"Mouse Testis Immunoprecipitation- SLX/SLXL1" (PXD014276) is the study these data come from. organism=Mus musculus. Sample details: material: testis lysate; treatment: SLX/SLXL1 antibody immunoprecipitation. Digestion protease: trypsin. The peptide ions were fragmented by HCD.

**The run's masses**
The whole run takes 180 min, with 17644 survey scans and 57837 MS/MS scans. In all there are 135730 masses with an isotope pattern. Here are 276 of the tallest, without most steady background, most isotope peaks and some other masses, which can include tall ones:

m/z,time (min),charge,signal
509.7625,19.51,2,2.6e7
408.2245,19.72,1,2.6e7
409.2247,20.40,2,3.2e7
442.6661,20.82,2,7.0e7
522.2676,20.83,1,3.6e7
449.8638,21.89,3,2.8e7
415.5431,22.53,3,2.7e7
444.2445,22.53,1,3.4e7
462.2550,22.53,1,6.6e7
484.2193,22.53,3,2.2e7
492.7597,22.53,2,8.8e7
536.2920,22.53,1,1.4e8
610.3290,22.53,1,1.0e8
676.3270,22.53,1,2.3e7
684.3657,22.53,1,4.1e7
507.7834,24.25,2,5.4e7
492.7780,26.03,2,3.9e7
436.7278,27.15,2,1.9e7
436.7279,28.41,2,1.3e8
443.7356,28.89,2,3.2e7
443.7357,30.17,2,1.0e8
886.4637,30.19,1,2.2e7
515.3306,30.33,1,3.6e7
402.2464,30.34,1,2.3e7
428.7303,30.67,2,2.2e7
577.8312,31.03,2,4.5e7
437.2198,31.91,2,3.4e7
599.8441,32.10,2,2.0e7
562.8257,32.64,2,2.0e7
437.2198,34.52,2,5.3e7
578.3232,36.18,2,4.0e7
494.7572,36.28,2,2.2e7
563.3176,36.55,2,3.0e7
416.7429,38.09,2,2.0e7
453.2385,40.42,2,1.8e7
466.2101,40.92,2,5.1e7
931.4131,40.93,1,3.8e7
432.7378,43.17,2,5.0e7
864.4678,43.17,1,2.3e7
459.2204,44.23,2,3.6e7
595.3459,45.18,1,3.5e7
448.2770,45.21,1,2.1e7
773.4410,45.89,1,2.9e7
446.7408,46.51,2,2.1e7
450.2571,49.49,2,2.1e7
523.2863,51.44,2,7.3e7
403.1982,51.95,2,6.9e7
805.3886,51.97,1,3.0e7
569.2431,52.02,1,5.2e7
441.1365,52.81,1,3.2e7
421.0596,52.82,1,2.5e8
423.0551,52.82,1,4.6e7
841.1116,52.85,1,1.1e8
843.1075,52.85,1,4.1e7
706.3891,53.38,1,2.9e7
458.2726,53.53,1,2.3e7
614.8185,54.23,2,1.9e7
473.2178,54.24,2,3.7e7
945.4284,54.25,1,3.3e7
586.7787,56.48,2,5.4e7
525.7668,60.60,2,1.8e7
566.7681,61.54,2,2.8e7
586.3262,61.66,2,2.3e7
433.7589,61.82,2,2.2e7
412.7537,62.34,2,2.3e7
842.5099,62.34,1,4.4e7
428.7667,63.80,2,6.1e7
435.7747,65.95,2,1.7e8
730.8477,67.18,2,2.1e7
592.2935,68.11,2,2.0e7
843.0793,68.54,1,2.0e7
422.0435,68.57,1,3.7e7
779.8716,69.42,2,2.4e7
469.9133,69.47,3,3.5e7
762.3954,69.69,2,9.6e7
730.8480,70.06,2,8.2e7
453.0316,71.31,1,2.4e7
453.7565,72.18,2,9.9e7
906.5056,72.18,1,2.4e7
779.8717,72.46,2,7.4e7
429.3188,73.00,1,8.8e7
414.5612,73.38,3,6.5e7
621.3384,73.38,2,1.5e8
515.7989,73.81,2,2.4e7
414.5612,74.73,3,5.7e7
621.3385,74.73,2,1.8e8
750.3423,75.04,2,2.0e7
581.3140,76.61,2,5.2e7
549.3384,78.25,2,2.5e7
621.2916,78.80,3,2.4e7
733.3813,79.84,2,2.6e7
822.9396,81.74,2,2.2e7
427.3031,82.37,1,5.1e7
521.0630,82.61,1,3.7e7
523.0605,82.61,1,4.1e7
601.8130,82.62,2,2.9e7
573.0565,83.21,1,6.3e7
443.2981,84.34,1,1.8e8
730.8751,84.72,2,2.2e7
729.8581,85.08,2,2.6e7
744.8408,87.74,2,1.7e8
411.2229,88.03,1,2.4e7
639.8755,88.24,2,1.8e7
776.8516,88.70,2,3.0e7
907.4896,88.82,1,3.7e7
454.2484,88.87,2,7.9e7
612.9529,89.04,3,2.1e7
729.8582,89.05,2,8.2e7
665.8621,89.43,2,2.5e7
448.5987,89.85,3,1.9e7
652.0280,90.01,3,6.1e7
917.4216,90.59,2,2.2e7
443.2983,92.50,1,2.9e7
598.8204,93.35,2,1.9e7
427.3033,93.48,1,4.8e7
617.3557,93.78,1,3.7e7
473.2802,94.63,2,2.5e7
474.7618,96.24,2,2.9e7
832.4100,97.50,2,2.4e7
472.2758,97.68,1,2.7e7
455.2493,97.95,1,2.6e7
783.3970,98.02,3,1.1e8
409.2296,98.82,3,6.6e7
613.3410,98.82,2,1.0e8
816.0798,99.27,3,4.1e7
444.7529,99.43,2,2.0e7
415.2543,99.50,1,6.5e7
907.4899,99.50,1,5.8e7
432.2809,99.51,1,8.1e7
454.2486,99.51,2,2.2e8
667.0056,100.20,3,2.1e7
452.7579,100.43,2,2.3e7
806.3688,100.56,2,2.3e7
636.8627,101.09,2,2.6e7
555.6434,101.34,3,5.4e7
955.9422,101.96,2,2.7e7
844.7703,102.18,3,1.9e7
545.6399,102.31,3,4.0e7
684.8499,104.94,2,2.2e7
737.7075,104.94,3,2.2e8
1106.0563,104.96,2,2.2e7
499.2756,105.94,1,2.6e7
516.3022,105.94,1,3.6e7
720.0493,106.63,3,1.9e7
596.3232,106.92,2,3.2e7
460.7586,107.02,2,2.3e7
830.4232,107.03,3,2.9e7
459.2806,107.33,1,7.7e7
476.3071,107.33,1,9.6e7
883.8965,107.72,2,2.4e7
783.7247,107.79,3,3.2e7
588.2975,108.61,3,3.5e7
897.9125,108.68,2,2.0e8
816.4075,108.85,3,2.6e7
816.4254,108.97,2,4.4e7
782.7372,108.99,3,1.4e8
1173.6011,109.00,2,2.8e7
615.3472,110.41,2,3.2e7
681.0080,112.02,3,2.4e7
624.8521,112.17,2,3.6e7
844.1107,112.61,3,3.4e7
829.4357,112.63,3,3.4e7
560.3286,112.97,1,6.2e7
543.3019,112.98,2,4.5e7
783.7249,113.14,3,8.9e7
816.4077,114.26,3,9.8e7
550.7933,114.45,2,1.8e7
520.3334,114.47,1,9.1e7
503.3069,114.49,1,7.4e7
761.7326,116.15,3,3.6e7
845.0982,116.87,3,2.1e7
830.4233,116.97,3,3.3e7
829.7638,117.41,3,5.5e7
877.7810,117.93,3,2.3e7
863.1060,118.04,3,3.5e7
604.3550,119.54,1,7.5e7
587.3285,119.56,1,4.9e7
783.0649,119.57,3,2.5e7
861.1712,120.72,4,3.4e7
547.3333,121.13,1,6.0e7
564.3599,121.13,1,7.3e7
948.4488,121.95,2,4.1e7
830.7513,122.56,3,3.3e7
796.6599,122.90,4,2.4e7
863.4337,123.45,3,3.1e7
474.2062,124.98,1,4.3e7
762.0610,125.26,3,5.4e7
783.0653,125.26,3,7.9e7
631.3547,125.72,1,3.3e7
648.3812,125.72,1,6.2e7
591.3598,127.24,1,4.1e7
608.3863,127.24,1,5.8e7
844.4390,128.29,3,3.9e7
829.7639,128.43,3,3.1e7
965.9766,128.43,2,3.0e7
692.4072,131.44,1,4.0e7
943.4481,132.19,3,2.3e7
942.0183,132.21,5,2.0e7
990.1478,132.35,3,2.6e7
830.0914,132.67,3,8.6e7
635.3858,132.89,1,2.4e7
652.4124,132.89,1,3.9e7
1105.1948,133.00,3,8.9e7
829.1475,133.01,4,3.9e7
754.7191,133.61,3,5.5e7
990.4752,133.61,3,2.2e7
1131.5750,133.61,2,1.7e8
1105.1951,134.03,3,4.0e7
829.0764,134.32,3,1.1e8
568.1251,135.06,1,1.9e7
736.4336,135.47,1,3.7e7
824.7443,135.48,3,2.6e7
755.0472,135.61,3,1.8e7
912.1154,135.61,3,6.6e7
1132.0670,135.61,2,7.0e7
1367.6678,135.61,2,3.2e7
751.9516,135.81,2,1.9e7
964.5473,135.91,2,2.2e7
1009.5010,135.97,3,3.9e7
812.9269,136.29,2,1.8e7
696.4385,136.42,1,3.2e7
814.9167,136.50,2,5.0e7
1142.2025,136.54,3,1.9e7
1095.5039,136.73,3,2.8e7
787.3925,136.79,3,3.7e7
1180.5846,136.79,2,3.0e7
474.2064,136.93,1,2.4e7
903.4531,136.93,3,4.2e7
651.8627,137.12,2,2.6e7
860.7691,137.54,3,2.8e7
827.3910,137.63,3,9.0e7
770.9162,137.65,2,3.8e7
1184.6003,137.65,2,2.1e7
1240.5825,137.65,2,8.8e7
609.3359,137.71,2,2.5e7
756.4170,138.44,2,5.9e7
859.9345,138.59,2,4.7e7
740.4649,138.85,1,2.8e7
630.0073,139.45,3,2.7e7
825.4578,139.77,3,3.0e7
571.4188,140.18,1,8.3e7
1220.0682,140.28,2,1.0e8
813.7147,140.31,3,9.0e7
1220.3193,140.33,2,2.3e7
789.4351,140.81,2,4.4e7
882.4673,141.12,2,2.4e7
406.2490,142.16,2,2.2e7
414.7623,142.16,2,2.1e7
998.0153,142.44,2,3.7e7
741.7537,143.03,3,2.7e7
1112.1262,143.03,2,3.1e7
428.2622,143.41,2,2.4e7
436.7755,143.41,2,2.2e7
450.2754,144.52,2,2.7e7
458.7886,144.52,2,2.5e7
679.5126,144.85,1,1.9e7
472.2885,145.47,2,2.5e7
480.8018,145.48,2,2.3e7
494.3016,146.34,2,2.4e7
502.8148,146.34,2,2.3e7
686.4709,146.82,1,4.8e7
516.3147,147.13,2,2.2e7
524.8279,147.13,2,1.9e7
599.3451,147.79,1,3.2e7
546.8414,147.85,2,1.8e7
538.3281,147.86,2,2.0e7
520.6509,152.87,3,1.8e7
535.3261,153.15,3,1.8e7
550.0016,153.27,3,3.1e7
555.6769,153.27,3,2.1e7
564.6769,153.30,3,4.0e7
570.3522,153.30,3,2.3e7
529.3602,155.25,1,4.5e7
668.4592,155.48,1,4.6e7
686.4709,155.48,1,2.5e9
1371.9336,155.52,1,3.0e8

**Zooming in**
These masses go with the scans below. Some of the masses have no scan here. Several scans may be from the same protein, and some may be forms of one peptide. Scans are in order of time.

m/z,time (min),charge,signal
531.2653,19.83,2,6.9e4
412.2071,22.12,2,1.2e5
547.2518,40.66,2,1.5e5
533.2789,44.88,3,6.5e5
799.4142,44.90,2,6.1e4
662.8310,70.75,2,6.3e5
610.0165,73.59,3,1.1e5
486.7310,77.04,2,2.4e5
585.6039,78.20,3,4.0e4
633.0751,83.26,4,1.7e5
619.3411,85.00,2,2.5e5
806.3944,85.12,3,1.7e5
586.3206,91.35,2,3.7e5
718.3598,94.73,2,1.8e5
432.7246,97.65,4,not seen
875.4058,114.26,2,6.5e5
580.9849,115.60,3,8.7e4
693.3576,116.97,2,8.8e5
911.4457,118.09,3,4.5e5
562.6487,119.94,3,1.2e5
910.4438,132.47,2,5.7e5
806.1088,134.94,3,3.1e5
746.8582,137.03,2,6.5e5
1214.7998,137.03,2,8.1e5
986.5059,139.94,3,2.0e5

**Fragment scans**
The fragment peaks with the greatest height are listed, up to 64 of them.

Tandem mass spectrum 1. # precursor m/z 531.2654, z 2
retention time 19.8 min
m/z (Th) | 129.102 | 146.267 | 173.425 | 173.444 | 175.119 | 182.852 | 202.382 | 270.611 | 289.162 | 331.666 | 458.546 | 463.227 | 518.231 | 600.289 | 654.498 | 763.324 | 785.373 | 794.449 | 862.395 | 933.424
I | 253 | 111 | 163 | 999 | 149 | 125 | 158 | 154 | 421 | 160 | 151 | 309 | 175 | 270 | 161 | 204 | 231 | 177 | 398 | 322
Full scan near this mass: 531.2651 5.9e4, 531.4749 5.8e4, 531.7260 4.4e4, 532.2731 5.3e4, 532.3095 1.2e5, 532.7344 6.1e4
Ions assigned: 175.119 y1 | 289.162 y2 | 763.324 y6 | 862.395 y7 | 933.424 y8
Assignment: KAVETEDNR
Est. probability: 0.99
From: HAUS augmin-like complex, subunit 6 (Haus6, Q6NV99)

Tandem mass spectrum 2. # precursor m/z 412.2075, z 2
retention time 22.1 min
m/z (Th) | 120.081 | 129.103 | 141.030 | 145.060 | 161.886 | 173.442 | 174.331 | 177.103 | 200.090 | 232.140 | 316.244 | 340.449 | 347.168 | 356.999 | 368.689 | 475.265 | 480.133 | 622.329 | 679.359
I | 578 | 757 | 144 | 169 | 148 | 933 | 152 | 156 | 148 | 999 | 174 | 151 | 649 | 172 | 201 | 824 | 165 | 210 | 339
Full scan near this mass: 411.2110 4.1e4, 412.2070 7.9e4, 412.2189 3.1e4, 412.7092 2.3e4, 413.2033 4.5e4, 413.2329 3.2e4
Ions assigned: 120.081 imm(F) | 145.060 b2 | 232.140 y2 | 347.168 y3 | 368.689 y7++ | 475.265 y4 | 622.329 y5 | 679.359 y6
Assignment: SGGFKDGR
Est. probability: 0.99
From: Protein CASC3 (Casc3, Q8K3W3)

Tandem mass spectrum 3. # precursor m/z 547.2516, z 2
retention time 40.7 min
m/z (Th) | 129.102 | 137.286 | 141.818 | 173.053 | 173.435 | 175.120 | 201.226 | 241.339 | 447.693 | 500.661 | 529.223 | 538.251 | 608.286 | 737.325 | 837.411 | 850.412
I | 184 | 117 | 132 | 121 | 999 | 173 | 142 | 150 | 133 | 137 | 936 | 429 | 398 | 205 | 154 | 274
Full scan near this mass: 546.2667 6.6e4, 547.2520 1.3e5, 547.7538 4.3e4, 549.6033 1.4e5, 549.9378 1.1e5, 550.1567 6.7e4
Ions assigned: 175.120 y1 | 538.251 prec-H2O++ | 608.286 y5 | 737.325 y6 | 850.412 y7
Assignment: QDLEC[Carbamidomethyl]ATTR
Est. probability: 0.99
From: HAUS augmin-like complex, subunit 6 (Haus6, Q6NV99)

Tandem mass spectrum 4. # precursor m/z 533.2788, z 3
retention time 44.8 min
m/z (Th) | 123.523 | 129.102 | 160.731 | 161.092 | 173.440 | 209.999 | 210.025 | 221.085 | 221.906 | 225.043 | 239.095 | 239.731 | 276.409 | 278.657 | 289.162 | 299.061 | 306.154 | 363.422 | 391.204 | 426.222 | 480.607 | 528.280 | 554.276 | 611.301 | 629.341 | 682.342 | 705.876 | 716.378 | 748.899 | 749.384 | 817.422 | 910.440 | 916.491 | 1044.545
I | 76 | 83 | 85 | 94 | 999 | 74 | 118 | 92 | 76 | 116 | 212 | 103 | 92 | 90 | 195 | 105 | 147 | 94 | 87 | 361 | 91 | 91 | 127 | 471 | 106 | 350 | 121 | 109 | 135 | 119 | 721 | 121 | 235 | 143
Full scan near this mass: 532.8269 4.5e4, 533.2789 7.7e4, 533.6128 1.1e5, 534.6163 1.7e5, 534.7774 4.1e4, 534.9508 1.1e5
Ions assigned: 161.092 a2 | 289.162 y3 | 306.154 y6++ | 391.204 y8++ | 426.222 y4 | 554.276 y5 | 611.301 y6 | 682.342 y7 | 748.899 y14++ | 817.422 b7 | 910.440 y9 | 916.491 b8 | 1044.545 b10
Assignment: TSFRPVEVAGQHGGR
Est. probability: 0.99
From: Protein CASC3 (Casc3, Q8K3W3)

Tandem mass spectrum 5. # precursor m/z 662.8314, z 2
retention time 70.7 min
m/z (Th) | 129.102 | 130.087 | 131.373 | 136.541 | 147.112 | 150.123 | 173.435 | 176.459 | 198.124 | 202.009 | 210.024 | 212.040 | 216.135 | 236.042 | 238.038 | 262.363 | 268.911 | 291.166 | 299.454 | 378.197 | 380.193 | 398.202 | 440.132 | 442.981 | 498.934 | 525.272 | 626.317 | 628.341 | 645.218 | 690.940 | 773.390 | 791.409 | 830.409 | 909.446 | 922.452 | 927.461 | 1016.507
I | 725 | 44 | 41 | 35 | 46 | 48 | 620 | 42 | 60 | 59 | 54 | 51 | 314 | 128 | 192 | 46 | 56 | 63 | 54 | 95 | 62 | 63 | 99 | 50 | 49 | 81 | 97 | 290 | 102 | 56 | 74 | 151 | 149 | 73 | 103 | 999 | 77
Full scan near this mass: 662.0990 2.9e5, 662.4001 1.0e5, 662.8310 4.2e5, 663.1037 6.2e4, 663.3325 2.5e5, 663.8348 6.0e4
Ions assigned: 129.102 y1-H2O | 130.087 y1-NH3 | 147.112 y1 | 291.166 y3 | 378.197 y4 | 380.193 b4-H2O | 398.202 b4 | 525.272 y5 | 626.317 y6 | 773.390 y7 | 830.409 y8 | 909.446 y9-H2O | 927.461 y9
Assignment: [Gln->pyro-Glu]-QASKPGFTFSSGK
Est. probability: 0.99
From: Coilin (Coil, Q5SU73)

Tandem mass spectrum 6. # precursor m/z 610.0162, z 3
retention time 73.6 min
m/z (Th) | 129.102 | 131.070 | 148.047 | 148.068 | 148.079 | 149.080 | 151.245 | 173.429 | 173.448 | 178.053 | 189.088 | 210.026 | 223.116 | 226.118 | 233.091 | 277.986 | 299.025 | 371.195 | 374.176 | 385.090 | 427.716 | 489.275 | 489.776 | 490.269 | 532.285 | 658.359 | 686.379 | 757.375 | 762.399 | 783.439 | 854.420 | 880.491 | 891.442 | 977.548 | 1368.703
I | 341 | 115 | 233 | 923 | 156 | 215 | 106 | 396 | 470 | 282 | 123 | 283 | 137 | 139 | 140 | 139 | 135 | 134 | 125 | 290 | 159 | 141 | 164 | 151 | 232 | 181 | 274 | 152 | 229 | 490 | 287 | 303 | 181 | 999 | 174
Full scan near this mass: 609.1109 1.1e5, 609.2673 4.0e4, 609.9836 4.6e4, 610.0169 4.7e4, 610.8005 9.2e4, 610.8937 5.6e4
Ions assigned: 489.275 y9++ | 489.776 y9++ iso1 | 686.379 y6 | 783.439 y7 | 880.491 y8 | 977.548 y9
Assignment: TPQPVSIKPPPPEVVSR
Est. probability: 0.90
From: Protein CASC3 (Casc3, Q8K3W3)

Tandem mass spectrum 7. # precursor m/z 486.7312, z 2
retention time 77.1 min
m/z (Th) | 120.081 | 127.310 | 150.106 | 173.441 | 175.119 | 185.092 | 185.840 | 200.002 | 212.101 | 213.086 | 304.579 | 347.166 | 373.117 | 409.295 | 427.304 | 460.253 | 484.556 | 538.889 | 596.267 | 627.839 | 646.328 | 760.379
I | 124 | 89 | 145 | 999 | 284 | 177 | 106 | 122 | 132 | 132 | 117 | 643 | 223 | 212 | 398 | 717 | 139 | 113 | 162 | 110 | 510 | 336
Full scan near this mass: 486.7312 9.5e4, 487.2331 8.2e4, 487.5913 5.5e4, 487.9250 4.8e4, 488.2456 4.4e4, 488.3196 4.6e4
Ions assigned: 175.119 y1 | 185.092 a2 | 212.101 internal PN | 213.086 b2 | 347.166 y3 | 460.253 y4 | 646.328 y5 | 760.379 y6
Assignment: DPNWIGDR
Est. probability: 0.99
From: Protein CASC3 (Casc3, Q8K3W3)

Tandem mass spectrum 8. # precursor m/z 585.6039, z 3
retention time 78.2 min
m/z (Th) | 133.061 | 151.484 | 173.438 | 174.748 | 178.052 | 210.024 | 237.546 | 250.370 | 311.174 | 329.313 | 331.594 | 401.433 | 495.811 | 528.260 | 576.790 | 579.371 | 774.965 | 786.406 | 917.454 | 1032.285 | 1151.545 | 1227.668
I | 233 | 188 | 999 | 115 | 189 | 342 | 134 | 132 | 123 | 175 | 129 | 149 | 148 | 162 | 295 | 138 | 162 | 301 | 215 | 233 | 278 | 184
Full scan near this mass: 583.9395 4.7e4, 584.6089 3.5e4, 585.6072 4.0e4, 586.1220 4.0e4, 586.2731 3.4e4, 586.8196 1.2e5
Ions assigned: 786.406 y7 | 917.454 y8 | 1151.545 y10
Assignment: DC[Carbamidomethyl]GASLPHMAQEVSPR
Est. probability: 0.60
From: Sickle tail protein (Skt, A2AQ25), if the peptide is right

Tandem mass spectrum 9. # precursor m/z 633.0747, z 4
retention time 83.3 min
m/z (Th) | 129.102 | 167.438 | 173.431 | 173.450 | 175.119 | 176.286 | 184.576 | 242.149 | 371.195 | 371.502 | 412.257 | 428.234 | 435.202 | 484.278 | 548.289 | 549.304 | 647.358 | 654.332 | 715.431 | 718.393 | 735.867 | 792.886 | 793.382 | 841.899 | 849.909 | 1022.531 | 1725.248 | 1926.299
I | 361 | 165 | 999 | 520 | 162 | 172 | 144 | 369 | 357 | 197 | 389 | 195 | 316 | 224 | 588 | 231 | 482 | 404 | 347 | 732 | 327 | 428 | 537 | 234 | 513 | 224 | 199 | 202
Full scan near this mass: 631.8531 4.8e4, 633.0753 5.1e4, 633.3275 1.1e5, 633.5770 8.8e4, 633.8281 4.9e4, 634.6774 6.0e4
Ions assigned: 175.119 y1 | 435.202 y3 | 548.289 y4 | 647.358 y5 | 654.332 b12++ | 718.393 y6 | 735.867 b13++ | 792.886 b14++ | 793.382 b14++ iso1 | 849.909 b15++
Assignment: LALVHNNHHAEAYNNLAVLEMR
Est. probability: 0.90
From: Tetratricopeptide repeat protein 8 (Ttc8, Q8VD72)

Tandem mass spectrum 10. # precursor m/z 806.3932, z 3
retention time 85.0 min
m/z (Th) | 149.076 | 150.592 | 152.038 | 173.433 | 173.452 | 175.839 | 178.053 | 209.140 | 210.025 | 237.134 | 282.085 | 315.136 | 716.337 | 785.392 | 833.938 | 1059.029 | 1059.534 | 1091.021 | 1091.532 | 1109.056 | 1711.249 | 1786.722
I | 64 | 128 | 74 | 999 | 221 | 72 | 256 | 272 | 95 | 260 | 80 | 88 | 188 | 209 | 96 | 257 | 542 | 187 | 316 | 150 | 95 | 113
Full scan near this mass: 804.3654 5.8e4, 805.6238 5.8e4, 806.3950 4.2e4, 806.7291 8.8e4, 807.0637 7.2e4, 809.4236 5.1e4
Ions assigned: nothing assigned
Assignment: unknown

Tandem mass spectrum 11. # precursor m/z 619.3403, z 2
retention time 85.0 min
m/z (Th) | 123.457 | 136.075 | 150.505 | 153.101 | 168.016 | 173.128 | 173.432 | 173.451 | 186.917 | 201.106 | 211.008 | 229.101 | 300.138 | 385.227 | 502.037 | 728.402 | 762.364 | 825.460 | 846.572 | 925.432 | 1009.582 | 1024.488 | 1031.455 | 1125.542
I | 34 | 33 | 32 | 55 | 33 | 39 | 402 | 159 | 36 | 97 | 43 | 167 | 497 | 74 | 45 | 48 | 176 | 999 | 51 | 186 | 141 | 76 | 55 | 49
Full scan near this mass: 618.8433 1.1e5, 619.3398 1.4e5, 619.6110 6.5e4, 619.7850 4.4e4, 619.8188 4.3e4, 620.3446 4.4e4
Ions assigned: 201.106 a2 | 229.101 b2 | 300.138 b3 | 728.402 y7 | 825.460 y8 | 1009.582 y10
Assignment: PMAIPGNATIPR
Est. probability: 0.85
From: Sickle tail protein (Skt, A2AQ25)

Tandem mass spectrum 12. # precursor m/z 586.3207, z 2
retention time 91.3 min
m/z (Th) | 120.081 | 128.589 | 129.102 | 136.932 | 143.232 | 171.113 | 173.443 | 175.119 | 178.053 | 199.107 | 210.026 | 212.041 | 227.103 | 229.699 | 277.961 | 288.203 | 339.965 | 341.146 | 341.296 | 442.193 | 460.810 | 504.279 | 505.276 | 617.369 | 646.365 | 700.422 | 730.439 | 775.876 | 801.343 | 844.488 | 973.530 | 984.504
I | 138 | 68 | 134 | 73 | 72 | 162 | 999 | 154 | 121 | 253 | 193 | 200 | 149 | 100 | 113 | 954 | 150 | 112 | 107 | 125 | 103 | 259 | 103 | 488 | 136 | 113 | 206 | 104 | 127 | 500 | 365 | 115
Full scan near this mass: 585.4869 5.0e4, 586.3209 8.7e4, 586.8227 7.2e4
Ions assigned: 171.113 a2 | 175.119 y1 | 199.107 b2 | 227.103 internal PE | 288.203 y2 | 341.146 internal PEN | 442.193 b4 | 504.279 y4 | 730.439 y6 | 844.488 y7 | 973.530 y8
Assignment: TPENLITDIR
Est. probability: 0.99
From: HAUS augmin-like complex, subunit 6 (Haus6, Q6NV99)

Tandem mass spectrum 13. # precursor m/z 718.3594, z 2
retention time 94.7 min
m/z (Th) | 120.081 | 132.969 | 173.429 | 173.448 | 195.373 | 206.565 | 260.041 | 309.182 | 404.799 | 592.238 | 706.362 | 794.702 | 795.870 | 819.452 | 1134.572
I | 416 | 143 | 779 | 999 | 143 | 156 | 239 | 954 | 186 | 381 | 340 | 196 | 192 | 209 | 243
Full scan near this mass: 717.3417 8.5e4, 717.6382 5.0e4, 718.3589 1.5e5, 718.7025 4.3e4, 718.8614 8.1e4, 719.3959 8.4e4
Ions assigned: 706.362 y6 | 819.452 y7 | 1134.572 y10
Assignment: GLMSNNLTELDTK
Est. probability: 0.90
From: Non-homologous end joining factor IFFO1 (Iffo1, Q8BXL9)

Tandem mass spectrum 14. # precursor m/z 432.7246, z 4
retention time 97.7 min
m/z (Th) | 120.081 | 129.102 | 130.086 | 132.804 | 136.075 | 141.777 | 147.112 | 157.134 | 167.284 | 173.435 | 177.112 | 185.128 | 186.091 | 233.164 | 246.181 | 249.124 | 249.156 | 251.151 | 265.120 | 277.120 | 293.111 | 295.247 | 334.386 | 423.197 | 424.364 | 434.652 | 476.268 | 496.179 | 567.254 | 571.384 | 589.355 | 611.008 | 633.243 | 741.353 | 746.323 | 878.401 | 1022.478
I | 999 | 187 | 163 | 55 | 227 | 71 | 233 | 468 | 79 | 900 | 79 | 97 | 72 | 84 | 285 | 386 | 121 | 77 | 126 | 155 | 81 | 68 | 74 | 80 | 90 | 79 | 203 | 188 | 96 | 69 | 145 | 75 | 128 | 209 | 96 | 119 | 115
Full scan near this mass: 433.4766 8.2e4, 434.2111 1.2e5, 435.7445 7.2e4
Ions assigned: 120.081 imm(F) | 129.102 y1-H2O | 130.086 y1-NH3 | 136.075 imm(Y) | 147.112 y1 | 157.134 a2 | 185.128 b2 | 246.181 y2 | 249.124 internal FE-CO | 251.151 internal LH | 265.120 internal EY-CO | 277.120 internal FE | 293.111 internal EY | 496.179 internal HEND | 741.353 y6 | 878.401 y7
Assignment: ALFEYILHHENDVK
Est. probability: 0.90
From: Tetratricopeptide repeat protein 8 (Ttc8, Q8VD72)

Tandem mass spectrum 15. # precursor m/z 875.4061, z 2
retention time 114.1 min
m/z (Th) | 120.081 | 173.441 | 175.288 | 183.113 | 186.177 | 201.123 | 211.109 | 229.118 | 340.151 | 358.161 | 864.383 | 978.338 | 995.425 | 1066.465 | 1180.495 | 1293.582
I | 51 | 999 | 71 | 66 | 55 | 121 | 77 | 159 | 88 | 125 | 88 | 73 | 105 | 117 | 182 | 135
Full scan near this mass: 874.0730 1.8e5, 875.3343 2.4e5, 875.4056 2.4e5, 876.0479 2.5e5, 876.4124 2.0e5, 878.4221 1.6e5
Ions assigned: 201.123 a2 | 211.109 b2-H2O | 229.118 b2 | 340.151 b3-H2O | 358.161 b3 | 864.383 y7 | 995.425 y8 | 1066.465 y9 | 1180.495 y10 | 1293.582 y11
Assignment: EVEVLNAMMEEEAQK
Est. probability: 0.99
From: TBC1 domain family, member 31 (Tbc1d31, F6T4B0)

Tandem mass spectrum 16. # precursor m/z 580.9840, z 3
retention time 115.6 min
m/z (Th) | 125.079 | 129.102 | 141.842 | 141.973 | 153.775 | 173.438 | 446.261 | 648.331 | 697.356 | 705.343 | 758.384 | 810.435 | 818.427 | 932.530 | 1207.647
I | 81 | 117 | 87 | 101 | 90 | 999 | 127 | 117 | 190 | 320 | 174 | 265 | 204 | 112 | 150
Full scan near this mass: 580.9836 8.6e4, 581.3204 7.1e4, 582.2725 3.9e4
Ions assigned: 129.102 y1-H2O | 446.261 y4 | 648.331 y6 | 697.356 b6 | 705.343 y7 | 810.435 b7 | 818.427 y8
Assignment: DIKPENLLLGSN[Deamidated]GELK
Est. probability: 0.90
From: Aurora kinase A (Aurka, P97477)

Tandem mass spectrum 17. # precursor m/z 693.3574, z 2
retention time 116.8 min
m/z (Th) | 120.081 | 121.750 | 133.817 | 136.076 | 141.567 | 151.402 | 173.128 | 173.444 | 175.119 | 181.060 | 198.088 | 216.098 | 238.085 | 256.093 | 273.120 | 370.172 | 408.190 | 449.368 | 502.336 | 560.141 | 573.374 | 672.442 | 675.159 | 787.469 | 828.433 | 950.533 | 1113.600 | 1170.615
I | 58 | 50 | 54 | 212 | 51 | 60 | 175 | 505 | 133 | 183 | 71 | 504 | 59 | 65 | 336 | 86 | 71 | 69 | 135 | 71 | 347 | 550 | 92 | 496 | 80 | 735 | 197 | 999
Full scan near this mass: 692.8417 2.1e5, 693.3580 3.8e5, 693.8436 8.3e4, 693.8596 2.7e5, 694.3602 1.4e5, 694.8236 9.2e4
Ions assigned: 136.076 imm(Y) | 175.119 y1 | 198.088 b2-H2O | 216.098 b2 | 256.093 b3-NH3 | 273.120 b3 | 502.336 y4 | 573.374 y5 | 672.442 y6 | 787.469 y7 | 950.533 y8 | 1113.600 y9 | 1170.615 y10
Assignment: SQGYYDVATLLR
Est. probability: 0.99
From: TBC1 domain family, member 31 (Tbc1d31, F6T4B0)

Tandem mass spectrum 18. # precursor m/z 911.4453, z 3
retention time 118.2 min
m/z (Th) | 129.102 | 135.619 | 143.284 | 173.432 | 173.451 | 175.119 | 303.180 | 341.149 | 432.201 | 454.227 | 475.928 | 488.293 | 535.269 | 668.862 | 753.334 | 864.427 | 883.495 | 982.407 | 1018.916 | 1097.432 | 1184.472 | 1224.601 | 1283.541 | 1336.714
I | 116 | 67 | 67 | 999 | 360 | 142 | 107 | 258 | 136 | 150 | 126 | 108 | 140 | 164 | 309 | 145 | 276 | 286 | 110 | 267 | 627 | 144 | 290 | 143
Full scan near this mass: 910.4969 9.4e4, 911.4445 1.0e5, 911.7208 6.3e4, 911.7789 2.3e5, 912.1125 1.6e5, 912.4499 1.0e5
Ions assigned: 175.119 y1 | 341.149 internal PEN | 432.201 y3 | 668.862 b12++ | 753.334 y6 | 883.495 b8 | 982.407 y9 | 1097.432 y10 | 1184.472 y11 | 1283.541 y12 | 1336.714 b12
Assignment: VKLEDQGLPENLIVSN[Deamidated]GGDSSFPC[Carbamidomethyl]R
Est. probability: 0.90
From: Coilin (Coil, Q5SU73)

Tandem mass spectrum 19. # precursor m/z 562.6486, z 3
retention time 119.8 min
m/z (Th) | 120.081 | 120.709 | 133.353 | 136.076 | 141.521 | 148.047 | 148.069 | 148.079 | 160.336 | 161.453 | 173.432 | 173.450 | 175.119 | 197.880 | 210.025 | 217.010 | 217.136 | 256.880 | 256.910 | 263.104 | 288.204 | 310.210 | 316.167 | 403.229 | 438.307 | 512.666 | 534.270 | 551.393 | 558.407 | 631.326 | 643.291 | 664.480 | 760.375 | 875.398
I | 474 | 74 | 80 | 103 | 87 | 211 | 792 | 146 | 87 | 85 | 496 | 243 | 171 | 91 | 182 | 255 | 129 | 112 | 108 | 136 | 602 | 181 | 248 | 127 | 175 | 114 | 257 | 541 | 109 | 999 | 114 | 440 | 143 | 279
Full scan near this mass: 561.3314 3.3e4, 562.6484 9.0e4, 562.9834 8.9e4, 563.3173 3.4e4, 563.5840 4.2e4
Ions assigned: 120.081 imm(F) | 175.119 y1 | 263.104 internal FD | 288.204 y2 | 316.167 y5++ | 403.229 y3 | 438.307 b4 | 534.270 y4 | 551.393 b5 | 631.326 y5 | 664.480 b6 | 760.375 y6 | 875.398 y7
Assignment: KPVIIIFDEPMDIR
Est. probability: 0.99
From: Sickle tail protein (Skt, A2AQ25)

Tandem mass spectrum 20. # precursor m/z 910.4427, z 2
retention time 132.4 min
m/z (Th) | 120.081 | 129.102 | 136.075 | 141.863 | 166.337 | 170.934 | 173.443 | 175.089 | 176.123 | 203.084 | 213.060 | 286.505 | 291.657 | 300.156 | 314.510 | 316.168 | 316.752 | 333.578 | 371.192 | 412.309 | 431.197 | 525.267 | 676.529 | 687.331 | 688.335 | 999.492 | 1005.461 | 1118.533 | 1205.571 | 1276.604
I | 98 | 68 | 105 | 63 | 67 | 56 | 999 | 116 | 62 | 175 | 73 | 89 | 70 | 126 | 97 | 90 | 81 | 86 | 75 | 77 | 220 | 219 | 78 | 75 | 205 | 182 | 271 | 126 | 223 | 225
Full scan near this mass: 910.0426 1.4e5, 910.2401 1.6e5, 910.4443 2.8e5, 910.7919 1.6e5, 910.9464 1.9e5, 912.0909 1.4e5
Ions assigned: 129.102 y1-H2O | 136.075 imm(Y) | 175.089 a2 | 203.084 b2 | 300.156 internal ALD | 316.168 b3 | 431.197 b4 | 525.267 y4 | 688.335 y5 | 1005.461 y8 | 1118.533 y9 | 1205.571 y10 | 1276.604 y11
Assignment: MALDLASLSTEYSQYK
Est. probability: 0.99
From: Tetratricopeptide repeat protein 8 (Ttc8, Q8VD72)

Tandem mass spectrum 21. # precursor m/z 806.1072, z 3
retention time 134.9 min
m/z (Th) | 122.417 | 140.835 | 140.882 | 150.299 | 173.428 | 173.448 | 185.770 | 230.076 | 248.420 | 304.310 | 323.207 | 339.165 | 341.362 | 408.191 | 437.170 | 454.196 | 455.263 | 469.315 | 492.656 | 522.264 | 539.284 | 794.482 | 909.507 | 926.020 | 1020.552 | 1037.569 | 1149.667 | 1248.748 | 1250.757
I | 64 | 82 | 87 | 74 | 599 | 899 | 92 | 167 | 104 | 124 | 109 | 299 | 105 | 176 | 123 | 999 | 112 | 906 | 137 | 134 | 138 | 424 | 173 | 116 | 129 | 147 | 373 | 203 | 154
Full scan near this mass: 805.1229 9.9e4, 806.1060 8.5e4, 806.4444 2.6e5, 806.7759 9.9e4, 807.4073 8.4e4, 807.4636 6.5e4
Ions assigned: 323.207 internal PPK | 339.165 b3 | 437.170 b4-NH3 | 454.196 b4 | 455.263 internal VIQN | 469.315 y4 | 794.482 y7 | 1149.667 y10 | 1248.748 y11
Assignment: [Gln->pyro-Glu]-QLNDILTNSSVVIQNPVEPPKK
Est. probability: 0.90
From: Coilin (Coil, Q5SU73)

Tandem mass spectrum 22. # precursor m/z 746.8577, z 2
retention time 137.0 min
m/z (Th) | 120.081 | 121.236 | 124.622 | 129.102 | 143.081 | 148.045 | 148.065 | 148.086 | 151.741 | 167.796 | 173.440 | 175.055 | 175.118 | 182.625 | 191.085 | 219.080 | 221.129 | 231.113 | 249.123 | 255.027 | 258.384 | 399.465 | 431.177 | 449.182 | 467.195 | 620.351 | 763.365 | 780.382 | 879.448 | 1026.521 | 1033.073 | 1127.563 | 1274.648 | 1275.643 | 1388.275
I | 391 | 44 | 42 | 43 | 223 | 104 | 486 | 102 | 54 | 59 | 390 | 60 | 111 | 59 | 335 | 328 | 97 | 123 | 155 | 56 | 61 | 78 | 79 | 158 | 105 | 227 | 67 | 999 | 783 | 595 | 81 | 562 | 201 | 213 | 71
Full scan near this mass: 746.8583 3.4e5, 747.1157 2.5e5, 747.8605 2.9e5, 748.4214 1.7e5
Ions assigned: 120.081 imm(F) | 175.118 y1 | 191.085 a2 | 219.080 b2 | 221.129 internal FT-CO | 231.113 internal FT-H2O | 249.123 internal FT | 449.182 b4-H2O | 467.195 b4 | 620.351 y5 | 763.365 y6-NH3 | 780.382 y6 | 879.448 y7 | 1026.521 y8 | 1127.563 y9 | 1274.648 y10 | 1275.643 y10 iso1
Assignment: SMFTFVC[Carbamidomethyl]GQLFR
Est. probability: 0.99
From: F-box only protein 30 (Fbxo30, Q8BJL1)

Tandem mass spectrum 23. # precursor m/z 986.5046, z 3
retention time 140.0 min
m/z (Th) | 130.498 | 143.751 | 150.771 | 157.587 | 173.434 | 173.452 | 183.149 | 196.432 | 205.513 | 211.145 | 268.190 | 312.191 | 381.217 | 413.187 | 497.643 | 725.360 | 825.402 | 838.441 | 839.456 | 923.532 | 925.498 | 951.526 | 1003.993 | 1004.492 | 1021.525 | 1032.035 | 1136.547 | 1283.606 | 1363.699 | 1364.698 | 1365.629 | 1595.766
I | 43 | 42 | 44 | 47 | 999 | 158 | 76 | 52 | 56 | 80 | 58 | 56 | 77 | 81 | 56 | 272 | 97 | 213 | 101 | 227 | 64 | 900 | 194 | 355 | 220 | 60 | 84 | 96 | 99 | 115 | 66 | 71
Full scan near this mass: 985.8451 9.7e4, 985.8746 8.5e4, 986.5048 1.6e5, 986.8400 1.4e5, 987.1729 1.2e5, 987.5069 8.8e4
Ions assigned: 183.149 internal LP-CO | 211.145 internal LP | 312.191 internal PLT | 381.217 y3 | 413.187 internal PPMS | 725.360 b7 | 825.402 y7 | 838.441 b8 | 923.532 a9 | 951.526 b9 | 1003.993 y18++ | 1004.492 y9-NH3 | 1021.525 y9 | 1136.547 y10 | 1283.606 y11 | 1363.699 b13 | 1364.698 b13 iso1
Assignment: DRPAAVDLLPPMSPLTFDPVSEEVYAK
Est. probability: 0.90
From: HAUS augmin-like complex, subunit 6 (Haus6, Q6NV99)

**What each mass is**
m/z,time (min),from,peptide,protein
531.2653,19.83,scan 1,KAVETEDNR,Haus6
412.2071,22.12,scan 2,SGGFKDGR,Casc3
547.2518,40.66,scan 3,QDLEC[Carbamidomethyl]ATTR,Haus6
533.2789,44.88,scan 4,TSFRPVEVAGQHGGR,Casc3
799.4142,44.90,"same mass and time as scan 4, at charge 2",TSFRPVEVAGQHGGR,Casc3
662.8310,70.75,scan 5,[Gln->pyro-Glu]-QASKPGFTFSSGK,Coil
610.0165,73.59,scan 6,TPQPVSIKPPPPEVVSR,Casc3
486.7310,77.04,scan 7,DPNWIGDR,Casc3
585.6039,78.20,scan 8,DC[Carbamidomethyl]GASLPHMAQEVSPR (uncertain),"Skt, if the peptide is right"
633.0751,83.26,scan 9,LALVHNNHHAEAYNNLAVLEMR,Ttc8
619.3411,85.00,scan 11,PMAIPGNATIPR,Skt
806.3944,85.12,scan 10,unassigned,-
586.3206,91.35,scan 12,TPENLITDIR,Haus6
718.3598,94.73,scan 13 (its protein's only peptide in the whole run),GLMSNNLTELDTK,Iffo1 (rests on one peptide)
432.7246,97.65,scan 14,ALFEYILHHENDVK,Ttc8
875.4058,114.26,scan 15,EVEVLNAMMEEEAQK,Tbc1d31
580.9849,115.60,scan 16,DIKPENLLLGSN[Deamidated]GELK,Aurka
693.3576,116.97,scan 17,SQGYYDVATLLR,Tbc1d31
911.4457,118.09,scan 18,VKLEDQGLPENLIVSN[Deamidated]GGDSSFPC[Carbamidomethyl]R,Coil
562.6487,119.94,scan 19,KPVIIIFDEPMDIR,Skt
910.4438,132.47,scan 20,MALDLASLSTEYSQYK,Ttc8
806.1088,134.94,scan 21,[Gln->pyro-Glu]-QLNDILTNSSVVIQNPVEPPKK,Coil
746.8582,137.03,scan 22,SMFTFVC[Carbamidomethyl]GQLFR,Fbxo30
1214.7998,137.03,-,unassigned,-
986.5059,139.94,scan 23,DRPAAVDLLPPMSPLTFDPVSEEVYAK,Haus6

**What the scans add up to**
- Scans 1, 3, 12 and 23: 4 peptides of HAUS augmin-like complex, subunit 6 (Haus6, Q6NV99). These scans cover residues 393-419, 582-591, 596-604 and 689-697 of its 933 residues.
- Scans 2, 4, 6 and 7: 4 peptides of Protein CASC3 (Casc3, Q8K3W3). These scans cover residues 267-274, 313-335 and 679-695 of its 698 residues.
- Scans 5, 18 and 21: 3 peptides of Coilin (Coil, Q5SU73). These scans cover residues 83-107, 291-303 and 435-456 of its 570 residues.
- Scans 9, 14 and 20: 3 peptides of Tetratricopeptide repeat protein 8 (Ttc8, Q8VD72). These scans cover residues 194-223 and 422-443 of its 515 residues.
- Scans 11 and 19: 2 peptides of Sickle tail protein (Skt, A2AQ25). These scans cover residues 337-348 and 1446-1459 of its 1946 residues. Scan 8 may belong here too.
- Scans 15 and 17: 2 peptides of TBC1 domain family, member 31 (Tbc1d31, F6T4B0). These scans cover residues 87-98 and 104-118 of its 234 residues.